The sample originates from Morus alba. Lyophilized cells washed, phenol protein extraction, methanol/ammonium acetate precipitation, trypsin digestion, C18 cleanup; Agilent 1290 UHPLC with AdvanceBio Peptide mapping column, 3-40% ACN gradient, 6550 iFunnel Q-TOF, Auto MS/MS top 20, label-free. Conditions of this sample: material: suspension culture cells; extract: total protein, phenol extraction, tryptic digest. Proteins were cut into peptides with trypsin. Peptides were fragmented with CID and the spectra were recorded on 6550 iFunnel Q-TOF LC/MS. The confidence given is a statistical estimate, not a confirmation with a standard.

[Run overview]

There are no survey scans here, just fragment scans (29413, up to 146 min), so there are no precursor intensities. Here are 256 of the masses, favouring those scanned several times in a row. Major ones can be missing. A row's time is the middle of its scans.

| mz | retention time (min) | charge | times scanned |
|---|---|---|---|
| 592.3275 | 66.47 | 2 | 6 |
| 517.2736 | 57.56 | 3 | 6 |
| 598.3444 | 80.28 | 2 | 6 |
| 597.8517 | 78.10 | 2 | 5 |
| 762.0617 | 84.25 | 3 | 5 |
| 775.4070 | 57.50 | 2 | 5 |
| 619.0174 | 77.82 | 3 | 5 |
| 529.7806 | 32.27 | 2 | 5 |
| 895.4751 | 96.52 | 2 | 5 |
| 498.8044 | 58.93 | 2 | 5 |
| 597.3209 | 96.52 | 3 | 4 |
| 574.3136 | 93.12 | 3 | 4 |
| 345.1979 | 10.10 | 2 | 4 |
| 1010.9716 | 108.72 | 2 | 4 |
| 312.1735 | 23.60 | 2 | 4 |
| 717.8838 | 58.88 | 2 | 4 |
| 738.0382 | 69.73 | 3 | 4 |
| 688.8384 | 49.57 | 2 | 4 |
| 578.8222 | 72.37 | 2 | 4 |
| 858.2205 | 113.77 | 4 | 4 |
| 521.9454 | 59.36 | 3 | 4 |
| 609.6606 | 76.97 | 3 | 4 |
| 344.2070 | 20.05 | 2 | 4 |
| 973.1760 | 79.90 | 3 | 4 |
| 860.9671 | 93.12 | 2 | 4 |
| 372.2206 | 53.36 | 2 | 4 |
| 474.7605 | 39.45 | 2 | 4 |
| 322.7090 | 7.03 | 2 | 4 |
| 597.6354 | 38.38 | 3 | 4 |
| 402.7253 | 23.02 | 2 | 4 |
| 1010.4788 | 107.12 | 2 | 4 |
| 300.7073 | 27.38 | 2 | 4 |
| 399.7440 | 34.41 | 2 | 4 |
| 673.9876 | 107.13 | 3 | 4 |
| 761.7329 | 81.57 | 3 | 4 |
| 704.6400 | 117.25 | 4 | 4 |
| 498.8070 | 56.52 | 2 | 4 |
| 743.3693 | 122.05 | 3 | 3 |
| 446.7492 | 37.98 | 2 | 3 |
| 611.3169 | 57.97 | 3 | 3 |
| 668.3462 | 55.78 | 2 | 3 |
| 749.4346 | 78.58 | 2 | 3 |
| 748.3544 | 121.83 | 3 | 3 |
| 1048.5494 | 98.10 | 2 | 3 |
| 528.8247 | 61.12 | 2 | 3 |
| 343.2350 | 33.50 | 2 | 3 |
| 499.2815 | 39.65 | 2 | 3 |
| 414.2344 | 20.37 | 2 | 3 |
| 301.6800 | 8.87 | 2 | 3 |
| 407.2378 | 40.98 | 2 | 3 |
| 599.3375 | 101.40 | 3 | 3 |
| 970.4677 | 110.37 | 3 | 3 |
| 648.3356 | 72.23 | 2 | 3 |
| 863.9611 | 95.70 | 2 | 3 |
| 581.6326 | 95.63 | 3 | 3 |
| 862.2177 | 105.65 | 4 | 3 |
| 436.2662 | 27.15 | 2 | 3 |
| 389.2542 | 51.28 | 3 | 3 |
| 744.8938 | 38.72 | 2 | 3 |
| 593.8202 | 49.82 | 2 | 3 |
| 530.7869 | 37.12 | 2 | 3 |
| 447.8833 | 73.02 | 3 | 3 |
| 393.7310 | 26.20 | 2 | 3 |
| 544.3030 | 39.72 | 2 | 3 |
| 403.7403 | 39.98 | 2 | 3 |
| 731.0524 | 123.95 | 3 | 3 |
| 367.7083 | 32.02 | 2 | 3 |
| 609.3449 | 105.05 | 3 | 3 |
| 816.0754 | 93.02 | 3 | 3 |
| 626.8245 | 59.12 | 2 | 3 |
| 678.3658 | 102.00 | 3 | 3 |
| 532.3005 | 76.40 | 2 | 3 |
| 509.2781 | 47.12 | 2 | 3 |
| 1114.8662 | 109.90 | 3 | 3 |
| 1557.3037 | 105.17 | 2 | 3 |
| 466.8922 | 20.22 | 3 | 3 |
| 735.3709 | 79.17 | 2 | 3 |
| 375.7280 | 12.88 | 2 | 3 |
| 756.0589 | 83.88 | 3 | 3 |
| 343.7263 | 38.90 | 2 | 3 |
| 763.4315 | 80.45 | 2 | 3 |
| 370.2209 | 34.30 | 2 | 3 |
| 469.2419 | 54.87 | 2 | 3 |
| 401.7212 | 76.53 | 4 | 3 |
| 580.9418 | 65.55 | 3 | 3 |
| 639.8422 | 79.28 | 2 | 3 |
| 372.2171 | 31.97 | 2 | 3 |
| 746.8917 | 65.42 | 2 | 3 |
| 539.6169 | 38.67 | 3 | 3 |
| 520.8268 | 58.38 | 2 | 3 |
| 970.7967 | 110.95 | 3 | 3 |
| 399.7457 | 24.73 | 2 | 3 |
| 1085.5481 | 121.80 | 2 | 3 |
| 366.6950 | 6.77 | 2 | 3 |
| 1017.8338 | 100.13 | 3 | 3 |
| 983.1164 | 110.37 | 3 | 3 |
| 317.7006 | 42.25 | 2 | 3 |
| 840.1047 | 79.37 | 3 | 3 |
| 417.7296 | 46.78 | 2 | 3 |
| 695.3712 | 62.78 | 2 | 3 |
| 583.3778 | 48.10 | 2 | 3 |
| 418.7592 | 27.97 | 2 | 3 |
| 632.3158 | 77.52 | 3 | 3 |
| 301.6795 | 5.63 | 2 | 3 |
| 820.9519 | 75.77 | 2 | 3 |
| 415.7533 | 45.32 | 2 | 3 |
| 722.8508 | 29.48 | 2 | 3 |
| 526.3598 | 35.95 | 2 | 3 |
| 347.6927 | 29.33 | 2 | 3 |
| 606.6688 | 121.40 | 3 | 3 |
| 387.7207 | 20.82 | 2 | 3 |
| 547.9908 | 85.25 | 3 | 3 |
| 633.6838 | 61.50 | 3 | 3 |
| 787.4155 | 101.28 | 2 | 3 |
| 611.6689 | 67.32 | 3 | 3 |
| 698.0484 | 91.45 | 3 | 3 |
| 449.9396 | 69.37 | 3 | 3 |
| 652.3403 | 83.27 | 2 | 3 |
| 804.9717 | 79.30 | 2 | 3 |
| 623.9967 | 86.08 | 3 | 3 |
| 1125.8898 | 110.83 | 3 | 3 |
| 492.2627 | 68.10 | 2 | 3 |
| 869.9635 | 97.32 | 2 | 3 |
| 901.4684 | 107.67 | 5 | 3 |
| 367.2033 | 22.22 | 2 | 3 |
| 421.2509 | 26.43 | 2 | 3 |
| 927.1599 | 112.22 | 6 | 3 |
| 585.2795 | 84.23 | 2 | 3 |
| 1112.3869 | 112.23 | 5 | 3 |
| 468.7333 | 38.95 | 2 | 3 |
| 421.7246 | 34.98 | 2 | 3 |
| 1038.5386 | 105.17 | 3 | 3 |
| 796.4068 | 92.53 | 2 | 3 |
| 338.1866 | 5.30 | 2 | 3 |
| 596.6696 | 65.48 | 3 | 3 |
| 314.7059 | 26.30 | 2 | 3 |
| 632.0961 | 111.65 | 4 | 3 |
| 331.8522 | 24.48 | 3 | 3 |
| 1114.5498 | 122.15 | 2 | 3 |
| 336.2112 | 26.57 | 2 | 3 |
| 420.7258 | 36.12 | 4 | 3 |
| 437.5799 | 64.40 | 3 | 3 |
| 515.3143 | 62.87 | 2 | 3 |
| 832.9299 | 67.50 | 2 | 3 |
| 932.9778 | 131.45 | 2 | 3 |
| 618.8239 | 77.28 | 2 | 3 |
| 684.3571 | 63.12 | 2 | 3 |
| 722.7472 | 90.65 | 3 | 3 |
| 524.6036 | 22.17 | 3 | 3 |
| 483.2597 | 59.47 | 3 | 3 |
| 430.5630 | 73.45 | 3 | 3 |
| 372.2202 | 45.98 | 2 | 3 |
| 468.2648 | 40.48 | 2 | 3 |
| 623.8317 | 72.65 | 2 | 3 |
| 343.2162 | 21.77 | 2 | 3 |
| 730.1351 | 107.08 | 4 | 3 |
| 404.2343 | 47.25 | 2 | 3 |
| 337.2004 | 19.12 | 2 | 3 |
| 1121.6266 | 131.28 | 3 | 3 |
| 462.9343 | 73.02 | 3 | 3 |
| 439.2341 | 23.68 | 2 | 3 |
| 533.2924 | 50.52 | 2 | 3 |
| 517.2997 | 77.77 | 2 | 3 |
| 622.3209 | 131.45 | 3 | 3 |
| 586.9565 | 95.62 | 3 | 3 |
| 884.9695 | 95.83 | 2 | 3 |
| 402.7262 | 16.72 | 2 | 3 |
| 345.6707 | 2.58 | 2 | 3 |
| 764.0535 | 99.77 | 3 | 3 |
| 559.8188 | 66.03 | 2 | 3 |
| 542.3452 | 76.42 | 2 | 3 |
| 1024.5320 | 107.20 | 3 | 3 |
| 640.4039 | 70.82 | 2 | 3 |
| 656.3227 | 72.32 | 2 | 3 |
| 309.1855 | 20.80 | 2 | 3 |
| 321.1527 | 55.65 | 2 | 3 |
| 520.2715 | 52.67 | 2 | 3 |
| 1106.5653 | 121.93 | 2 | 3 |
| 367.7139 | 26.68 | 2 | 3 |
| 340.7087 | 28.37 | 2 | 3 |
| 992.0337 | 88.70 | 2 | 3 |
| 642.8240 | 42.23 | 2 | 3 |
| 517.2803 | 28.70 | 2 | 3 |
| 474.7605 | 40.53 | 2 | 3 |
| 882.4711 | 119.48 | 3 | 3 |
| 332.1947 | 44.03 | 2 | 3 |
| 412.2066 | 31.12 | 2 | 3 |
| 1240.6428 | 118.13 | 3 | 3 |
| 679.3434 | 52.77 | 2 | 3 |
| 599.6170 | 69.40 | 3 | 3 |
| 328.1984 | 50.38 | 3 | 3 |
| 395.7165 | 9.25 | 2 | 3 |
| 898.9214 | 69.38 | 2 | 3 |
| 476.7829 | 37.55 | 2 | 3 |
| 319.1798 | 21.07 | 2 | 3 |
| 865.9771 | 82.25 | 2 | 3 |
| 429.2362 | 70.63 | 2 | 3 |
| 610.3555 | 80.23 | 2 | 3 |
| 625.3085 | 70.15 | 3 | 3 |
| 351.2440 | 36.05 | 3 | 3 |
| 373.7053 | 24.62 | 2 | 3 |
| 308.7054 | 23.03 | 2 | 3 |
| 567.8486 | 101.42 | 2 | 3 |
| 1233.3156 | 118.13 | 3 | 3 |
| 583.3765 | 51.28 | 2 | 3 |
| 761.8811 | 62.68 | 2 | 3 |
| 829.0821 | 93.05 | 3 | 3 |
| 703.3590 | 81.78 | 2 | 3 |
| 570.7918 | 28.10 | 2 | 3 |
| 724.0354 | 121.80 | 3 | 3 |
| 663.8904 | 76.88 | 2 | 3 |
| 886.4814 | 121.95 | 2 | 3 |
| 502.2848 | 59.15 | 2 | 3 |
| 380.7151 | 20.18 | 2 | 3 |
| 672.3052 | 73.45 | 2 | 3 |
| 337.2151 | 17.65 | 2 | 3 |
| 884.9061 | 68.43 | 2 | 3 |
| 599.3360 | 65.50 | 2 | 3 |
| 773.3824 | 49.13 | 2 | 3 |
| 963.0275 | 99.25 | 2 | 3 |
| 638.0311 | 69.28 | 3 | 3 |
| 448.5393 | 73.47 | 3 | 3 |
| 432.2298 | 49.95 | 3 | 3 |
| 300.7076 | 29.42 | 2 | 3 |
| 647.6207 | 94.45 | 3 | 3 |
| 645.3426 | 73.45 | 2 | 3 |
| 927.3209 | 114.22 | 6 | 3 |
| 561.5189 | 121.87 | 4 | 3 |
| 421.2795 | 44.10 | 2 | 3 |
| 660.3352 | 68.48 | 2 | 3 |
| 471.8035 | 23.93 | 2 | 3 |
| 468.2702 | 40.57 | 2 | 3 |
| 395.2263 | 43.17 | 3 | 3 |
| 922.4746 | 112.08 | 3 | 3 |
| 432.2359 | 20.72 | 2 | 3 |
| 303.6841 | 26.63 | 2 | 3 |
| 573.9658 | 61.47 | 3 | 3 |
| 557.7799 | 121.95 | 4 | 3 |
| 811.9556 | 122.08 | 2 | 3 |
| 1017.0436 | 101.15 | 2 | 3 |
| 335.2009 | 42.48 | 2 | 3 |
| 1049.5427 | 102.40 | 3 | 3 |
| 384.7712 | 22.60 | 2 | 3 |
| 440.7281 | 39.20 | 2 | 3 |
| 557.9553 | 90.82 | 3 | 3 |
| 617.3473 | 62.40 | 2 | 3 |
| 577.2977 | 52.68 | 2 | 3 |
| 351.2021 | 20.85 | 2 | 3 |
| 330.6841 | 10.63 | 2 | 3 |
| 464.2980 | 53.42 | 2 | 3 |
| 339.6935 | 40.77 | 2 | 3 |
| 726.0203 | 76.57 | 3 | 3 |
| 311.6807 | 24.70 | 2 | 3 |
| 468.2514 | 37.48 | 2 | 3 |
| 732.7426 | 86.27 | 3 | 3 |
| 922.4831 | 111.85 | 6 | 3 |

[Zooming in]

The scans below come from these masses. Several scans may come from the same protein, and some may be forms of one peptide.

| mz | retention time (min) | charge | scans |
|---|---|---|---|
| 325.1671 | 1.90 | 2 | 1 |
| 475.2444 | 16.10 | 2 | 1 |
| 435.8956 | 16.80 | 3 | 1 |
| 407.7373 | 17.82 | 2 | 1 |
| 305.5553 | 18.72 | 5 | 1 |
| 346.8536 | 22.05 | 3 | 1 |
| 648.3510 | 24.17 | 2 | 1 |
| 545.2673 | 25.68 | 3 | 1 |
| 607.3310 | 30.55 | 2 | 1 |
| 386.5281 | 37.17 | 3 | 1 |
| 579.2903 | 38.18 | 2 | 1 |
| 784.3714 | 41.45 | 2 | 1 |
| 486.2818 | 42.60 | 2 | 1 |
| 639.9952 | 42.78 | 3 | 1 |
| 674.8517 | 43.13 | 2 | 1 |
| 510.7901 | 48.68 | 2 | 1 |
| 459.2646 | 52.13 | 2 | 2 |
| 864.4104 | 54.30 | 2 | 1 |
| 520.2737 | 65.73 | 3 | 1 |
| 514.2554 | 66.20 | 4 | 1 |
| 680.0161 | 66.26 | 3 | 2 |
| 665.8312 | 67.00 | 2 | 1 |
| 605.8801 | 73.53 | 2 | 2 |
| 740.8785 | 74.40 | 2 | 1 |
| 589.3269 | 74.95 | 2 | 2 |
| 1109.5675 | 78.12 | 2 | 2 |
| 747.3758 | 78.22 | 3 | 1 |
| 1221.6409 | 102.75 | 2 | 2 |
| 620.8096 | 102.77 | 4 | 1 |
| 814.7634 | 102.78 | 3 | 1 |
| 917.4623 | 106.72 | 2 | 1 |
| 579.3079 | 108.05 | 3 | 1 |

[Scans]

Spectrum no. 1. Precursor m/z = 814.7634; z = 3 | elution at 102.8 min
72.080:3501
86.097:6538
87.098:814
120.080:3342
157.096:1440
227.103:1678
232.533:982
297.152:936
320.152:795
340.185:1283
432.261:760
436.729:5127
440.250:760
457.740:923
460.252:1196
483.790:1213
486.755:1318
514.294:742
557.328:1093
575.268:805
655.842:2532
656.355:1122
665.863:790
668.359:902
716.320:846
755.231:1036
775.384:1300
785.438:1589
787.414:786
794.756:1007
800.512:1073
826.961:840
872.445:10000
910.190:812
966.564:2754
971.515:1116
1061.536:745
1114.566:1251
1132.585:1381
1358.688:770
Fragment ions: 72.080 immonium V, 86.097 immonium L/I, 87.098 immonium L/I iso1, 120.080 immonium F, 227.103 int(PE), 340.185 int(PEI), 436.729 y8++, 460.252 y4, 575.268 y5, 655.842 y12++, 668.359 b7-H2O, 775.384 y7, 785.438 b8, 872.445 y8, 971.515 y9, 1061.536 b10, 1114.566 b11-H2O, 1132.585 b11, 1358.688 b13
Best candidate: LGSEVTVVEFAPEIVPSLDGEVR 0.90

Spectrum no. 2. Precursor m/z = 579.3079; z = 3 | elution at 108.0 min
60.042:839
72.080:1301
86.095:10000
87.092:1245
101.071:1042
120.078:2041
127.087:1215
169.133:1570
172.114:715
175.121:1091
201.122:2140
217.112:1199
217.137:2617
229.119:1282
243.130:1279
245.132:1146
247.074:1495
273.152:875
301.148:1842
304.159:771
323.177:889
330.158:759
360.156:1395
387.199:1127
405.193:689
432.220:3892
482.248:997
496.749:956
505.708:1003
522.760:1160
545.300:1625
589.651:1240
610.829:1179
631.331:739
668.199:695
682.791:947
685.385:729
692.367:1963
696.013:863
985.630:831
Fragment ions: 86.095 immonium L/I, 101.071 immonium Q, 120.078 immonium F, 175.121 y1, 201.122 int(SL), 217.137 a2, 243.130 int(LE), 245.132 b2, 247.074 int(MD), 273.152 y4++, 301.148 int(EK[+43.0058]), 304.159 y2, 360.156 b3, 432.220 y3, 496.749 y7++, 522.760 b9++, 545.300 y4, 692.367 y5
Best candidate: IMDIASLEK[+43.0058]FLQER 0.90

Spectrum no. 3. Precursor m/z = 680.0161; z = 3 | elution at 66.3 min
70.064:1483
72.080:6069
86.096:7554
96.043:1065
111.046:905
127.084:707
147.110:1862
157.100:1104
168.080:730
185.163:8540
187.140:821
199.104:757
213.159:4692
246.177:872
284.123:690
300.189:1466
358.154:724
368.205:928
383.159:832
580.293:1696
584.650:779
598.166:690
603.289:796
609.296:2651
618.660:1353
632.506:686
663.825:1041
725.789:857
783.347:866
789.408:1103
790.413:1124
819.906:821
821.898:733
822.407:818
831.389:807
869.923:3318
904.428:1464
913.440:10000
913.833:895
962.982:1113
Fragment ions: 70.064 immonium P, 72.080 immonium V, 86.096 immonium L/I, 147.110 y1, 185.163 a2, 213.159 b2, 246.177 y2, 300.189 b3, 609.296 y18+++, 663.825 y13++, 789.408 y8, 790.413 y8 iso1, 869.923 y17++, 904.428 y18-H2O++, 913.440 y18++, 962.982 y19++
Best candidate: LVSPSEVSVDTIDGGNTVVK + a sodium ion in place of a proton (+21.982 Da) (site open) 0.40

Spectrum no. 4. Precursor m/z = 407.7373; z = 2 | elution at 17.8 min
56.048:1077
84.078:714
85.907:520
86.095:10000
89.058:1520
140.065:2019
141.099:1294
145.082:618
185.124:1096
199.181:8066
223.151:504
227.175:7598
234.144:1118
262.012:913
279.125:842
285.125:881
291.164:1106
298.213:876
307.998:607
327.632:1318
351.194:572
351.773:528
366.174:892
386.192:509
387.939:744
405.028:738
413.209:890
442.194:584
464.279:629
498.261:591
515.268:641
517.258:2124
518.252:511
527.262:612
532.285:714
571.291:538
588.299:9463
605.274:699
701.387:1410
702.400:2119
Fragment ions: 86.095 immonium L/I, 199.181 a2, 227.175 b2, 234.144 y2, 291.164 y3, 298.213 b3, 351.194 y7++, 517.258 y5, 588.299 y6, 701.387 y7
Best candidate: ILAPEGSK 0.95

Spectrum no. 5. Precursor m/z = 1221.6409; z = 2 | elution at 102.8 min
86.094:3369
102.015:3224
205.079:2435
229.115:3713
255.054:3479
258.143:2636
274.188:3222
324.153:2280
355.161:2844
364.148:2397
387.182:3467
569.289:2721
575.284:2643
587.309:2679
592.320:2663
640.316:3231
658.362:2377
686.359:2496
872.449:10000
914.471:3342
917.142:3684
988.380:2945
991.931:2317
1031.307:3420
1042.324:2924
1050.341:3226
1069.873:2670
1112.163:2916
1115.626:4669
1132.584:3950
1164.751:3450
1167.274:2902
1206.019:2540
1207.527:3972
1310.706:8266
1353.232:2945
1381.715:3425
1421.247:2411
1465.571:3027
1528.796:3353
Fragment ions: 86.094 immonium L/I, 258.143 b3, 274.188 y2, 387.182 b4, 569.289 b6-H2O, 575.284 y5, 587.309 b6, 686.359 b7, 872.449 y8, 914.471 b9, 1132.584 b11, 1310.706 y12, 1381.715 y13, 1528.796 y14
Best candidate: LGSEVTVVEFAPEIVPSLDGEVR 0.90

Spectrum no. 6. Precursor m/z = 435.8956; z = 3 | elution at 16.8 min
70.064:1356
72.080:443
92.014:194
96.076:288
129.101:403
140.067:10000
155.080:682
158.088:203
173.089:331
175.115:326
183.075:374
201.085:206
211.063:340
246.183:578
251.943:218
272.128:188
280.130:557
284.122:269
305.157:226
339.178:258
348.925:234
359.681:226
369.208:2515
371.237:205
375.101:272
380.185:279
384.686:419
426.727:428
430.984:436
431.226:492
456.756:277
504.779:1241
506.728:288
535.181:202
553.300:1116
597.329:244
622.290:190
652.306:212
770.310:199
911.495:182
Fragment ions: 70.064 immonium P, 72.080 immonium V, 158.088 y1-NH3, 173.089 a2, 175.115 y1, 183.075 b2-H2O, 201.085 b2, 280.130 b3-H2O, 284.122 int(PGE), 371.237 y3, 504.779 y9++, 553.300 y10++, 597.329 y5, 911.495 y8
Best candidate: EAPPGEKPEPVR 0.90

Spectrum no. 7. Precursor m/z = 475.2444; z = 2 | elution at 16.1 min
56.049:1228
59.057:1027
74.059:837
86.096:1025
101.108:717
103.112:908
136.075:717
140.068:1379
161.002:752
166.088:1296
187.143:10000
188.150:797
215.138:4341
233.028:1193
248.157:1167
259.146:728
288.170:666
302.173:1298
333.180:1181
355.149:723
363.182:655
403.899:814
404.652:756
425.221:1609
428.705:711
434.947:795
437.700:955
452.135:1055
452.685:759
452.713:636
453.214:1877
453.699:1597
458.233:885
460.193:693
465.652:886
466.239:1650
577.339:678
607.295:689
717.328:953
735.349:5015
Fragment ions: 74.059 a1, 86.096 immonium L/I, 101.108 immonium K, 187.143 a2, 215.138 b2, 248.157 y2, 302.173 b3, 363.182 y3, 466.239 p-H2O++, 717.328 y7-H2O, 735.349 y7
Best candidate: TLSGEVDTK 0.90

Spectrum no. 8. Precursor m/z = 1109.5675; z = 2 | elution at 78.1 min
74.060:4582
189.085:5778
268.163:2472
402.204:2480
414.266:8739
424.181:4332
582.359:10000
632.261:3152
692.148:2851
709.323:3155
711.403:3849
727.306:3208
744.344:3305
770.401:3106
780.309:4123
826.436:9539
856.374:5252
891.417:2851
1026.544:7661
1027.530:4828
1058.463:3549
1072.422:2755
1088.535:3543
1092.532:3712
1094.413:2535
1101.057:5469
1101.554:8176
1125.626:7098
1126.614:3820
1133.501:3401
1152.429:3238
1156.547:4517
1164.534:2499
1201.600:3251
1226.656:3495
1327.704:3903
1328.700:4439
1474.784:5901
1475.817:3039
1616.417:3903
Fragment ions: 74.060 immonium T, 268.163 int(PGL), 414.266 y4, 582.359 y6, 711.403 y7, 744.344 b7, 826.436 y8, 891.417 b8, 1026.544 y10, 1101.057 p-NH3++, 1101.554 p-NH3++ iso1, 1125.626 y11, 1226.656 y12, 1327.704 y13, 1328.700 y13 iso1, 1474.784 y14
Best candidate: VDTNSNLFTTVTVDEPAPGLK 0.90

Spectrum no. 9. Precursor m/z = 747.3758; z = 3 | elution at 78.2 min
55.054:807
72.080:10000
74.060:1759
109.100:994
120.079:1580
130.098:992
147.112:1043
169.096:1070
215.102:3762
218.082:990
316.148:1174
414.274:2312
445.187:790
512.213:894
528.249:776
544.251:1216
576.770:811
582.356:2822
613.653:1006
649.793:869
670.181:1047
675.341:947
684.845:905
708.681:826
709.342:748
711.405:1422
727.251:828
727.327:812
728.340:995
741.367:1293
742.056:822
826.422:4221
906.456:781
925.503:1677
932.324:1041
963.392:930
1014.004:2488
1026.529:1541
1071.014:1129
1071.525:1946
Fragment ions: no ion series assigned
Best candidate: no peptide assigned

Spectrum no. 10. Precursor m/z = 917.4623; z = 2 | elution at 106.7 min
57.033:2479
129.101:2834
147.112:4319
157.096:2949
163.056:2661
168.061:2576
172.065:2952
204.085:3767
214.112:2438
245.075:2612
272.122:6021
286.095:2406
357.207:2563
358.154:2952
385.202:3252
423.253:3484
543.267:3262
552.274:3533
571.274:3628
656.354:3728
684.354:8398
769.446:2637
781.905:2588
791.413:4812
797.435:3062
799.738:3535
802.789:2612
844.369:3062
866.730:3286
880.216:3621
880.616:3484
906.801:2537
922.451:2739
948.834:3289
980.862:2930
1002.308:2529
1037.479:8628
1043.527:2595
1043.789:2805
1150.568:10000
Fragment ions: 129.101 a2, 147.112 y1, 157.096 b2, 245.075 int(DE), 272.122 b3, 385.202 b4, 571.274 b6, 684.354 b7, 769.446 a8, 781.905 y14++, 791.413 y7, 797.435 b8, 922.451 y8, 1037.479 y9, 1043.527 b10, 1150.568 y10
Best candidate: GVDLDALLDMSTDELVK 0.99

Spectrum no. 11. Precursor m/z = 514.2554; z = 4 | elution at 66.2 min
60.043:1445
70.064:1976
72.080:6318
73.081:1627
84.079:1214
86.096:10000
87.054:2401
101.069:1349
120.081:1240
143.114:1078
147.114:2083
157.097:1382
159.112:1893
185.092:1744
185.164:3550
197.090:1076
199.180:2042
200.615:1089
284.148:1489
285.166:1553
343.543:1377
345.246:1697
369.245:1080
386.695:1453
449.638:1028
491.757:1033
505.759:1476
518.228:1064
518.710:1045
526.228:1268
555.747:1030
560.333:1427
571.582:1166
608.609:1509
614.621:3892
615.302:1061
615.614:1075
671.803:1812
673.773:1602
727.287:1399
Fragment ions: no ion series assigned
Best candidate: none found

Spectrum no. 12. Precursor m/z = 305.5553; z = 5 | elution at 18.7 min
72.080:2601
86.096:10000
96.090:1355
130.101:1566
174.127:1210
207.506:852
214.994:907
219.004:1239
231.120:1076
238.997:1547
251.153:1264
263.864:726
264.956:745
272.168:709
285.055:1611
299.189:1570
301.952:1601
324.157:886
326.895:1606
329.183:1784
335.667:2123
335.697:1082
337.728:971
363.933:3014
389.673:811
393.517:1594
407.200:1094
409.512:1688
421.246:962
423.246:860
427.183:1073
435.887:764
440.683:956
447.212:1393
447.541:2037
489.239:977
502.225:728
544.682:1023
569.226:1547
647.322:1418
Fragment ions: 86.096 immonium L/I, 301.952 p-H2O^5, 324.157 y5++, 329.183 y3-H2O, 409.512 y10+++, 447.212 y11+++, 569.226 int(HMYH), 647.322 y5
Best candidate: ALLHSSHMYHEAK 0.85

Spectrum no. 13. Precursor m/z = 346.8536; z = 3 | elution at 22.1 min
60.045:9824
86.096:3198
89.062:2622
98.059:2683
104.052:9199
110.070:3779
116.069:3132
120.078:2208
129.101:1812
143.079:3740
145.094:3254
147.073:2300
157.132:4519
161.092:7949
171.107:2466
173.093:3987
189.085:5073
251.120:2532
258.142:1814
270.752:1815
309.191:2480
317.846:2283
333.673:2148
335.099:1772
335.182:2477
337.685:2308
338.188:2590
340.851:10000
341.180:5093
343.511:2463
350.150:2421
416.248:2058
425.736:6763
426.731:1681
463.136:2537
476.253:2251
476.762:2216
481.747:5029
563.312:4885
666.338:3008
Fragment ions: 60.045 a1, 86.096 immonium L/I, 120.078 immonium F, 129.101 y1-H2O, 161.092 a2, 189.085 b2, 258.142 y2-H2O, 333.673 y5++, 340.851 p-H2O+++, 425.736 y7++, 476.253 y8++, 666.338 y5
Best candidate: STALFDKEK 0.90

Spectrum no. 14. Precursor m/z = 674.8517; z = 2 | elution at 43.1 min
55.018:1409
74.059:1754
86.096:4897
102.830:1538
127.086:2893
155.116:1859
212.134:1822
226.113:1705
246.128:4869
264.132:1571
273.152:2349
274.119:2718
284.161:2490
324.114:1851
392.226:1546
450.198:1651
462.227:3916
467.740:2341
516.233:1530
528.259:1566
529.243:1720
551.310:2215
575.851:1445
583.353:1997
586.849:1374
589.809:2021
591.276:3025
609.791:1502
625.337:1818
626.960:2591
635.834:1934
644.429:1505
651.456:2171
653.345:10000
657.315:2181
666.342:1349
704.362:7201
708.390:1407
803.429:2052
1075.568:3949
Fragment ions: 74.059 immonium T, 86.096 immonium L/I, 246.128 a2, 274.119 b2, 462.227 y4, 528.259 b4-H2O, 529.243 b4-NH3, 591.276 y5, 609.791 y10-NH3++, 666.342 p-NH3++, 704.362 y6, 803.429 y7, 1075.568 y9
Best candidate: LC[+57.0215]TK[+43.0058]VLEAESR 0.90

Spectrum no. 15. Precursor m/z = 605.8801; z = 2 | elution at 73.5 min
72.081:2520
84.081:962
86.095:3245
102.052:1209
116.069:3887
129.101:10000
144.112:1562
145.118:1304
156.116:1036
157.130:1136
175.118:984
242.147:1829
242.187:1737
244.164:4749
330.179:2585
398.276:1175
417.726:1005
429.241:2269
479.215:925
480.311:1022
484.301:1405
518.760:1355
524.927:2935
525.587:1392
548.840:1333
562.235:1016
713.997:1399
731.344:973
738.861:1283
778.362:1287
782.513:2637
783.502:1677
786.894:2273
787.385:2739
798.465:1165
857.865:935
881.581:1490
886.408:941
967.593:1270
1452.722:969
Fragment ions: 72.081 immonium V, 84.081 immonium K-NH3, 86.095 immonium L/I, 116.069 y1, 244.164 y2, 330.179 b3, 398.276 int(KVGL), 429.241 b4, 484.301 b10++, 782.513 y8, 881.581 y9, 967.593 b10
Best candidate: [+43.0058]-SAKVGLALALKP 0.30 / SAK[+43.0058]VGLALALKP 0.10

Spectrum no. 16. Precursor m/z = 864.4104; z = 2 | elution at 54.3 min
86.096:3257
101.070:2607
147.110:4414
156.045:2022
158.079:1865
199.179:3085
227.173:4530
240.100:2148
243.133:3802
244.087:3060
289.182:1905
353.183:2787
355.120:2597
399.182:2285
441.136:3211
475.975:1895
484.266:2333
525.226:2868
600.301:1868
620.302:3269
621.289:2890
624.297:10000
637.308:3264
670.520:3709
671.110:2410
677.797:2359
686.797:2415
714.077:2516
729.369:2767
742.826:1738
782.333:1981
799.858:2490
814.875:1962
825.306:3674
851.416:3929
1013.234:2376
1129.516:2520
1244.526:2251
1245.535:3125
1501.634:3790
Fragment ions: 86.096 immonium L/I, 101.070 immonium Q, 147.110 y1, 199.179 a2, 227.173 b2, 289.182 y3, 484.266 b4, 624.297 y6, 677.797 y12-H2O++, 686.797 y12++, 742.826 y13-NH3++, 851.416 y8, 1129.516 y10, 1244.526 y11, 1245.535 y11 iso1, 1501.634 y13
Best candidate: LLEQDDYNLGYDAAK 0.99

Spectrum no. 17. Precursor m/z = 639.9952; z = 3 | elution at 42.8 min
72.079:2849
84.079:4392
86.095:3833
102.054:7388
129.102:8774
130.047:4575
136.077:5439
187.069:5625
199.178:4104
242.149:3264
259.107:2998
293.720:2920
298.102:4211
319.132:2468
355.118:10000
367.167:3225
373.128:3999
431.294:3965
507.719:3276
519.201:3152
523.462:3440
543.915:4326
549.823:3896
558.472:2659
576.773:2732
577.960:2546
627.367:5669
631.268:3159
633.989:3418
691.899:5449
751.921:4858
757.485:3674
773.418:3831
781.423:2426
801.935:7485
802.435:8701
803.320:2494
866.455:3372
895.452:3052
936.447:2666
Fragment ions: 72.079 immonium V, 84.079 immonium K-NH3, 86.095 immonium L/I, 102.054 a1, 129.102 y1-H2O, 136.077 immonium Y, 187.069 b2, 298.102 b3-H2O, 355.118 b4-H2O, 373.128 b4, 431.294 y3, 507.719 b9-H2O++, 627.367 y11++, 633.989 p-H2O+++, 691.899 y12++, 757.485 y7, 773.418 y13++, 801.935 y14++, 802.435 y14++ iso1, 803.320 b7-H2O, 866.455 y15++
Best candidate: EGEGYERPNEGAVVK[+43.0058]LK 0.25 / EGEGYERPNEGAVVKLK[+43.0058] 0.10

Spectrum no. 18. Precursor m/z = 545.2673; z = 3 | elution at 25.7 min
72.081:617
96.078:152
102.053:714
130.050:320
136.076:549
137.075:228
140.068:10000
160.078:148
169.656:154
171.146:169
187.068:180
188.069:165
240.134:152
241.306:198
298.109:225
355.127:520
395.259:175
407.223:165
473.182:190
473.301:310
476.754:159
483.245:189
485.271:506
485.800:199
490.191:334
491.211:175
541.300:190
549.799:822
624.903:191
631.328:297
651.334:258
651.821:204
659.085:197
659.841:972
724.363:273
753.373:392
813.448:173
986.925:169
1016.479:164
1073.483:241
Fragment ions: 72.081 immonium V, 102.053 a1, 136.076 immonium Y, 187.068 b2, 298.109 b3-H2O, 355.127 b4-H2O, 407.223 y8++, 473.301 y5, 483.245 y13+++, 485.271 y9++, 549.799 y10++, 631.328 y11++, 651.334 y12-NH3++, 659.841 y12++, 724.363 y13++, 813.448 y8
Best candidate: EGEGYERPNEGAVVK 0.99

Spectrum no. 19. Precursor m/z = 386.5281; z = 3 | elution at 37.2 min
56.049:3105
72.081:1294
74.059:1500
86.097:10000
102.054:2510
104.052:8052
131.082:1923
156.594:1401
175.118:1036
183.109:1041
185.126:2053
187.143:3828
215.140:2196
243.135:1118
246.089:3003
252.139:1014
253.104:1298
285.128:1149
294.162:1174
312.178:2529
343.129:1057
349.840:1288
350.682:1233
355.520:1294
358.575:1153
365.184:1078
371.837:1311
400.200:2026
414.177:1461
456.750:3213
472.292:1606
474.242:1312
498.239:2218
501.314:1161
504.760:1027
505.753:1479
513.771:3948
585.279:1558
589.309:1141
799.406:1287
Fragment ions: 86.097 immonium L/I, 104.052 immonium M, 156.594 y2++, 175.118 y1, 187.143 int(LT-CO), 215.140 int(LT), 246.089 b2, 312.178 y2, 400.200 y7++, 456.750 y8++, 498.239 y4, 504.760 y9-H2O++, 513.771 y9++, 585.279 y5, 799.406 y7
Best candidate: MNLTLSADHR 0.99

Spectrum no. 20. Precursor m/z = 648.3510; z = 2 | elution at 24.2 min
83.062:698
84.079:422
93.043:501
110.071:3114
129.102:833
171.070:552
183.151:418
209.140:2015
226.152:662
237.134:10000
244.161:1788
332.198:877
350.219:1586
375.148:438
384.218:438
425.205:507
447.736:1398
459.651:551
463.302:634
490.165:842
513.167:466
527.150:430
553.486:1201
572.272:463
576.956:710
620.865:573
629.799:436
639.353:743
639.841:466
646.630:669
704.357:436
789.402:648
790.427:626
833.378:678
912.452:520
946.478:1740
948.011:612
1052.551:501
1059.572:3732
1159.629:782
Fragment ions: 84.079 immonium K-NH3, 110.071 immonium H, 129.102 y1-H2O, 209.140 a2, 237.134 b2, 244.161 y2, 350.219 b3, 384.218 y4-H2O, 447.736 b8++, 463.302 b4, 639.353 p-H2O++, 639.841 p-NH3++, 704.357 y7, 946.478 y9, 1052.551 b10, 1059.572 y10
Best candidate: HVIIETNSGTPK 0.99

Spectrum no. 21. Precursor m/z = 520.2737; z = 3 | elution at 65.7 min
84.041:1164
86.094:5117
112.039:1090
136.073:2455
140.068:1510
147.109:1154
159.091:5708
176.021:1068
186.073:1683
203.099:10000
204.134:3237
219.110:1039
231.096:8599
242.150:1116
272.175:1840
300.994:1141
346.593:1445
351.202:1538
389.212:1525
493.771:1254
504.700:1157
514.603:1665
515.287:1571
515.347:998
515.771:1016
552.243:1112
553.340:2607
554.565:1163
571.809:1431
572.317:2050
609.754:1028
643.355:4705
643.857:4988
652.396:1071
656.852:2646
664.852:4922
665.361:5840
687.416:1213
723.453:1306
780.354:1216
Fragment ions: 86.094 immonium L/I, 147.109 y1, 159.091 immonium W, 203.099 a2, 204.134 y2, 231.096 b2, 351.202 y3, 514.603 p-NH3+++, 515.287 y9++, 571.809 y10++, 664.852 y11++
Best candidate: TEWLDGK[+43.0058]HVVFGK 0.30

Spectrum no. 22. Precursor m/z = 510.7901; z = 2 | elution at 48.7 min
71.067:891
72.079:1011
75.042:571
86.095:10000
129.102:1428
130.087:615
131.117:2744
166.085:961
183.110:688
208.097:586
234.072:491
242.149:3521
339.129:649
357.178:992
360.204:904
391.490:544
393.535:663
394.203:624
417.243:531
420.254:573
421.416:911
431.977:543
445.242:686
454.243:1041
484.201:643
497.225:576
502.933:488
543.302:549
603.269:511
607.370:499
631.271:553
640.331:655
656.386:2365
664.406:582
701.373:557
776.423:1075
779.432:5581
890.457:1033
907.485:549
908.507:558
Fragment ions: 72.079 immonium V, 86.095 immonium L/I, 129.102 y1-H2O, 130.087 y1-NH3, 242.149 b2, 357.178 b3, 445.242 y8-H2O++, 454.243 y8++, 607.370 y5, 664.406 y6, 779.432 y7, 890.457 y8-NH3, 907.485 y8
Best candidate: LQDGTVFLK 0.98

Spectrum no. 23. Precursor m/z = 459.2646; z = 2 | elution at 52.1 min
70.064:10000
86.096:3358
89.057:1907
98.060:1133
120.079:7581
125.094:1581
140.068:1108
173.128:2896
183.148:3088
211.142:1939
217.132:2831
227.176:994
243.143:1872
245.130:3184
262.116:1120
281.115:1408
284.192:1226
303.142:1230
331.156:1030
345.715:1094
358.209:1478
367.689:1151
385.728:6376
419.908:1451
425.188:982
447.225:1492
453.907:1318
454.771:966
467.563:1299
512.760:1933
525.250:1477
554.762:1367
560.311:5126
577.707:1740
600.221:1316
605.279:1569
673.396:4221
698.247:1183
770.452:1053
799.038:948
Fragment ions: 70.064 immonium P, 86.096 immonium L/I, 120.079 immonium F, 183.148 int(PL-CO), 211.142 int(PL), 217.132 a2, 227.176 int(LL), 245.130 b2, 358.209 b3, 385.728 y7++, 447.225 y4, 560.311 y5, 673.396 y6, 770.452 y7
Best candidate: FPLLANSR 0.98

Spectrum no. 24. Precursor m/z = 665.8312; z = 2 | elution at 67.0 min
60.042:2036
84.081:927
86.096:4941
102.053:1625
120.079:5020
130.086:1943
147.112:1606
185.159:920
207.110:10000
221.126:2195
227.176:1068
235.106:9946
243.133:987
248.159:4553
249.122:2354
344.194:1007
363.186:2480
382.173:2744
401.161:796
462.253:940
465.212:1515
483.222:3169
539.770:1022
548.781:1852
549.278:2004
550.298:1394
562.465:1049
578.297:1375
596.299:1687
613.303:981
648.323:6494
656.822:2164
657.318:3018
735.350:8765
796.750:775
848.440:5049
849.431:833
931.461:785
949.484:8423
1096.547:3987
Compared with scan 7, the neutral mass is about 381.17 Da heavier. Recurring here: that scan's y2, y3 and y7. Shifted by that mass: that scan's b2 to 596.299 (b5 here).
Fragment ions: 84.081 immonium K-NH3, 86.096 immonium L/I, 102.053 immonium E, 120.079 immonium F, 130.086 y1-NH3, 147.112 y1, 207.110 a2, 221.126 int(FT-CO), 235.106 b2, 248.159 y2, 249.122 int(FT), 363.186 y3, 382.173 b3, 462.253 y4, 465.212 b4-H2O, 483.222 b4, 539.770 y10-H2O++, 548.781 y10++, 549.278 y10++ iso1, 578.297 b5-H2O, 596.299 b5, 613.303 y11-H2O++, 648.323 y6, 656.822 p-H2O++, 657.318 p-NH3++, 735.350 y7, 848.440 y8, 931.461 y9-H2O, 949.484 y9, 1096.547 y10
Best candidate: SFFTLSGEVDTK 0.99

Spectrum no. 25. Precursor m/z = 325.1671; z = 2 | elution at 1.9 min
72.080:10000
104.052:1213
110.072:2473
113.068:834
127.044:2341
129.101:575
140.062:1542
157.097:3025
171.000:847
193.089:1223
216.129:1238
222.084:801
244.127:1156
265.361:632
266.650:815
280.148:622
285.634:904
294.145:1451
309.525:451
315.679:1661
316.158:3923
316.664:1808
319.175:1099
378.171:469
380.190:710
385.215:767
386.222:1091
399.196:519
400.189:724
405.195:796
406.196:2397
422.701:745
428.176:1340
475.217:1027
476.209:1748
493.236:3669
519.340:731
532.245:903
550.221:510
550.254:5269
Fragment ions: 72.080 immonium V, 129.101 a2, 157.097 b2, 244.127 b3, 316.158 p-H2O++, 319.175 y3, 400.189 b5-H2O, 475.217 b6, 476.209 y5-NH3, 493.236 y5, 532.245 y6-H2O, 550.254 y6
Best candidate: VGSSSGR 0.95

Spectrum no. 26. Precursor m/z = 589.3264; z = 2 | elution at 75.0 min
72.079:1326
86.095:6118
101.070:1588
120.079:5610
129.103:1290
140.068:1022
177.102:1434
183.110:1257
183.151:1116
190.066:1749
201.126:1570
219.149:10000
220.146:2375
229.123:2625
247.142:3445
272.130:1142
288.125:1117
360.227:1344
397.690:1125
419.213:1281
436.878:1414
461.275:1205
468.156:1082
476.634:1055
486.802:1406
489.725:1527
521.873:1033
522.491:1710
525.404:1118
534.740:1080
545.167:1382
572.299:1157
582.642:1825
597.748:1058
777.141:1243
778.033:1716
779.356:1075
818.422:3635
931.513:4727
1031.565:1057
Fragment ions: 72.079 immonium V, 86.095 immonium L/I, 120.079 immonium F, 129.103 y1-H2O, 219.149 a2, 247.142 b2, 360.227 b3, 461.275 y4, 572.299 y5-H2O, 818.422 y7, 931.513 y8
Best candidate: FVIDIENSLK 0.90

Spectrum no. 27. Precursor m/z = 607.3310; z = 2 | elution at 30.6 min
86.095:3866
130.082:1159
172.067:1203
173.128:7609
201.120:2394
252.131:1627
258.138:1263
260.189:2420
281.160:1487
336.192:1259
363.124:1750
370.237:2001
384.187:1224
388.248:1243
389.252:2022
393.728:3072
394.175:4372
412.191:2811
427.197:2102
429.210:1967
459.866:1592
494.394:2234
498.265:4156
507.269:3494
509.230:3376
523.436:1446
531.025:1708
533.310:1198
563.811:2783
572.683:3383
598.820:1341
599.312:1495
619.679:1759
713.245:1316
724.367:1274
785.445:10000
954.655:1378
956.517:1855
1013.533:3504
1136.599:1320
Fragment ions: 86.095 immonium L/I, 173.128 a2, 201.120 b2, 258.138 b3, 336.192 y6-NH3++, 388.248 y3, 429.210 b5, 498.265 y10-H2O++, 507.269 y10++, 509.230 b6-NH3, 563.811 y11++, 598.820 p-NH3++, 785.445 y7, 956.517 y9, 1013.533 y10
Best candidate: SLGGNPTQAQLK 0.90

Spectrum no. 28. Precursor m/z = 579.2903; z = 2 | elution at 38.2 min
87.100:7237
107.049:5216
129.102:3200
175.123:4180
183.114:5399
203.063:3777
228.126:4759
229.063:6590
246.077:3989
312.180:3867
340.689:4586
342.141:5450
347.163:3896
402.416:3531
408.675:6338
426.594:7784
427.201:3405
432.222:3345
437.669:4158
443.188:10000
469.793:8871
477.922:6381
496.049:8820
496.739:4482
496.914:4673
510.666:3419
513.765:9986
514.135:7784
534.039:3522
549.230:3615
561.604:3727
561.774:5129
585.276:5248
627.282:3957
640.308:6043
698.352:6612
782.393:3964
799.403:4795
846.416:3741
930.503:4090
Same neutral mass as scan 19, at another charge. The peaks in common include that scan's y2, y5, y7 and y9++.
Fragment ions: 229.063 b2-NH3, 312.180 y2, 427.201 y3, 443.188 b4-NH3, 513.765 y9++, 585.276 y5, 698.352 y6, 782.393 y7-NH3, 799.403 y7, 846.416 b8
Best candidate: MNLTLSADHR 0.99

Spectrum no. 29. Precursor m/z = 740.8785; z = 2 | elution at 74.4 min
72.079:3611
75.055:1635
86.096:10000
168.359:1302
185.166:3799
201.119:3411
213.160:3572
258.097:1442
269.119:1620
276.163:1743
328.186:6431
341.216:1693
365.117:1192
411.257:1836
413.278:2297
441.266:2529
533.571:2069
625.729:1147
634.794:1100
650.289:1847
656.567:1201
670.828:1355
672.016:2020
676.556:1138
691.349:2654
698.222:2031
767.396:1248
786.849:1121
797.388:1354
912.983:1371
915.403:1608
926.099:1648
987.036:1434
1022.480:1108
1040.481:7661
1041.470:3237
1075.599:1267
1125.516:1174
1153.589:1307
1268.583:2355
Fragment ions: 72.079 immonium V, 86.096 immonium L/I, 185.166 a2, 213.160 b2, 276.163 y2, 328.186 b3, 441.266 b4, 634.794 y11++, 691.349 y12++, 767.396 b8-H2O, 797.388 y6, 1022.480 y9-H2O, 1040.481 y9, 1153.589 y10, 1268.583 y11
Best candidate: VLDIN[+0.9840]GATC[+57.0215]FLTR 0.95

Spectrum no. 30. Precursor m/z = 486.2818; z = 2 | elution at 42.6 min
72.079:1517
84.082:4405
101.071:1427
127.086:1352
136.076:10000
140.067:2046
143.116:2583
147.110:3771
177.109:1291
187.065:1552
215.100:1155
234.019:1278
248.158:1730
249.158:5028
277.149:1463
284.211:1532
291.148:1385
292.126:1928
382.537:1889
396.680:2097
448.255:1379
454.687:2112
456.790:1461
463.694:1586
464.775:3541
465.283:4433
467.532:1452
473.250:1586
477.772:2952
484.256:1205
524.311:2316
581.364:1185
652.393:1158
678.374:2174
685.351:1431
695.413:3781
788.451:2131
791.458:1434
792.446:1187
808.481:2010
Fragment ions: 136.076 immonium Y, 147.110 y1, 248.158 y2, 249.158 a2, 277.149 b2, 448.255 b3, 477.772 p-NH3++, 524.311 y4, 678.374 y5-NH3, 695.413 y5, 791.458 y6-NH3, 808.481 y6
Best candidate: YLK[+43.0058]YLTK 0.90

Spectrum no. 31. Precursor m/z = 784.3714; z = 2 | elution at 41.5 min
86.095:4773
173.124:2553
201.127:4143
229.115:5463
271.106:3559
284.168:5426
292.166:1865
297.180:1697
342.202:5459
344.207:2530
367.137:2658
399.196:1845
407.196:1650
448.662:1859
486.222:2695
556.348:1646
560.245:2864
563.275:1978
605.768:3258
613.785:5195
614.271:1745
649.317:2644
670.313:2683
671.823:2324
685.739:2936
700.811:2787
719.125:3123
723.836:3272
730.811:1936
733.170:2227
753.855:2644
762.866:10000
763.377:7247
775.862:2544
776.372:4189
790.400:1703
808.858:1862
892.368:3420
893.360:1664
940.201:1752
Fragment ions: 86.095 immonium L/I, 201.127 a2, 229.115 b2, 284.168 y2, 342.202 b3, 399.196 y3, 486.222 y4, 563.275 int(LYK[+43.0058]D), 670.313 y10++, 775.862 p-NH3++, 892.368 y7
Best candidate: DLLYK[+43.0058]DYQSDHK 0.85

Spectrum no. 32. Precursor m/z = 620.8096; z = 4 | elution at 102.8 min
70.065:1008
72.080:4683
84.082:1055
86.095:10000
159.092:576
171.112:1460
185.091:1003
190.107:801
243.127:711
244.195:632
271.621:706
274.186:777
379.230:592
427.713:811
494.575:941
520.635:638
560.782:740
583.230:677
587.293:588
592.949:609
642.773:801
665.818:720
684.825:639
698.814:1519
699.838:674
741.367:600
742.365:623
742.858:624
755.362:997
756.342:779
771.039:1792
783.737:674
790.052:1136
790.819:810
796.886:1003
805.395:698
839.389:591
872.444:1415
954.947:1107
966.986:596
Fragment ions: no ion series assigned
Best candidate: not identified

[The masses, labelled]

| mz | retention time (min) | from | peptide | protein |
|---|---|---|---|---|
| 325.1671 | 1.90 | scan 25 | VGSSSGR | Peptidyl-prolyl cis-trans isomerase (W9QSX5) |
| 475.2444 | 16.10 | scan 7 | TLSGEVDTK | Mitochondrial outer membrane protein porin of 34 kDa (W9QZM5) |
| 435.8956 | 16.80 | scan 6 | EAPPGEKPEPVR | 40S ribosomal protein S15 (W9RI49) |
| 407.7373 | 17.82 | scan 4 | ILAPEGSK | Dihydrolipoamide acetyltransferase component of pyruvate dehydrogenase complex (W9SF29) |
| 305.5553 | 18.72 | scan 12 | ALLHSSHMYHEAK | Dihydrolipoyl dehydrogenase (W9R882) |
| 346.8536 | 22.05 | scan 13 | STALFDKEK | Chaperonin CPN60-like 2 (W9SI39) |
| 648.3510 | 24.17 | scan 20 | HVIIETNSGTPK | Chaperonin CPN60-like 2 (W9SI39) |
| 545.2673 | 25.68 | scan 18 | EGEGYERPNEGAVVK | peptidylprolyl isomerase (W9RDP0) |
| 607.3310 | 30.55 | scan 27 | SLGGNPTQAQLK | Putative calcium-binding protein CML13 (W9RYP5) |
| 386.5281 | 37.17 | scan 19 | MNLTLSADHR | Dihydrolipoamide acetyltransferase component of pyruvate dehydrogenase complex (W9SF29) |
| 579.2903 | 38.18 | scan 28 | MNLTLSADHR | Dihydrolipoamide acetyltransferase component of pyruvate dehydrogenase complex (W9SF29) |
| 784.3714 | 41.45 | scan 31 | DLLYK[+43.0058]DYQSDHK | Mitochondrial outer membrane protein porin of 34 kDa (W9QZM5) |
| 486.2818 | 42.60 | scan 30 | YLK[+43.0058]YLTK | Large ribosomal subunit protein eL22 (W9QTY3) |
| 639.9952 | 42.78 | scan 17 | EGEGYERPNEGAVVK[+43.0058]LK (only a guess) | peptidylprolyl isomerase (W9RDP0), if the peptide is right |
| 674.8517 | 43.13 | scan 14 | LC[+57.0215]TK[+43.0058]VLEAESR | peptidylprolyl isomerase (W9RDP0) |
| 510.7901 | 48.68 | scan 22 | LQDGTVFLK | peptidylprolyl isomerase (W9RDP0) |
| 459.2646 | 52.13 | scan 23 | FPLLANSR | Dihydrolipoyl dehydrogenase (W9R882) |
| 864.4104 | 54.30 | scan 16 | LLEQDDYNLGYDAAK | Chaperonin CPN60-like 2 (W9SI39) |
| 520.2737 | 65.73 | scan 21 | TEWLDGK[+43.0058]HVVFGK (only a guess) | Peptidyl-prolyl cis-trans isomerase (W9QSX5), if the peptide is right |
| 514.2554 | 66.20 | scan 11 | not assigned | - |
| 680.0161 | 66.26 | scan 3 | LVSPSEVSVDTIDGGNTVVK + a sodium ion in place of a proton (+21.982 Da) (site open) (only a guess) | Dihydrolipoyl dehydrogenase (W9R882), if the peptide is right |
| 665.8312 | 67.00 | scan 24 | SFFTLSGEVDTK | Mitochondrial outer membrane protein porin of 34 kDa (W9QZM5) |
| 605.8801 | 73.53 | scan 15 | [+43.0058]-SAKVGLALALKP (only a guess) | Mitochondrial outer membrane protein porin of 34 kDa (W9QZM5), if the peptide is right |
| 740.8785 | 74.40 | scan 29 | VLDIN[+0.9840]GATC[+57.0215]FLTR | Aminomethyltransferase (W9RJW9) |
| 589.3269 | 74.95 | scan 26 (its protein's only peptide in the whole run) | FVIDIENSLK | Putative cinnamyl alcohol dehydrogenase 1 (W9S8Z2) (rests on one peptide) |
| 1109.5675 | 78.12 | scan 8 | VDTNSNLFTTVTVDEPAPGLK | Mitochondrial outer membrane protein porin of 34 kDa (W9QZM5) |
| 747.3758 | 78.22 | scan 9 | not assigned | - |
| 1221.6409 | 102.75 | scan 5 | LGSEVTVVEFAPEIVPSLDGEVR | Dihydrolipoyl dehydrogenase (W9R882) |
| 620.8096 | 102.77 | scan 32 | not assigned | - |
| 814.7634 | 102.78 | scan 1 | LGSEVTVVEFAPEIVPSLDGEVR | Dihydrolipoyl dehydrogenase (W9R882) |
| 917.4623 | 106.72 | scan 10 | GVDLDALLDMSTDELVK | 40S ribosomal protein S15 (W9RI49) |
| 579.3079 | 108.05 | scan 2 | IMDIASLEK[+43.0058]FLQER | Large ribosomal subunit protein eL22 (W9QTY3) |

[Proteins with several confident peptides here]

- Scans 1, 5, 12 and 23: 3 peptides of Dihydrolipoyl dehydrogenase (L484_026150, W9R882, Morus notabilis). These scans cover residues 86-98, 230-252 and 414-421 of its 501 residues. Scan 3 may belong here too.
- Scans 2 and 30: 2 peptides of Large ribosomal subunit protein eL22 (L484_000548, W9QTY3, Morus notabilis). These scans cover residues 30-43 and 78-84 of its 124 residues.
- Scans 4, 19 and 28: 2 peptides of Dihydrolipoamide acetyltransferase component of pyruvate dehydrogenase complex (L484_016821, W9SF29, Morus notabilis). These scans cover residues 266-273 and 604-613 of its 639 residues.
- Scans 6 and 10: 2 peptides of 40S ribosomal protein S15 (L484_024561, W9RI49, Morus notabilis). These scans cover residues 26-42 and 73-84 of its 152 residues.
- Scans 7, 8, 24 and 31: 4 peptides of Mitochondrial outer membrane protein porin of 34 kDa (L484_001516, W9QZM5, Morus notabilis). These scans cover residues 17-28, 71-91 and 249-260 of its 276 residues. Scan 15 may belong here too.
- Scans 13, 16 and 20: 3 peptides of Chaperonin CPN60-like 2 (L484_005105, W9SI39, Morus notabilis). These scans cover residues 22-33, 341-349 and 454-468 of its 528 residues.
- Scans 14, 18 and 22: 3 peptides of peptidylprolyl isomerase (L484_015821, W9RDP0, Morus notabilis). These scans cover residues 280-294, 301-309 and 452-462 of its 547 residues. Scan 17 may belong here too.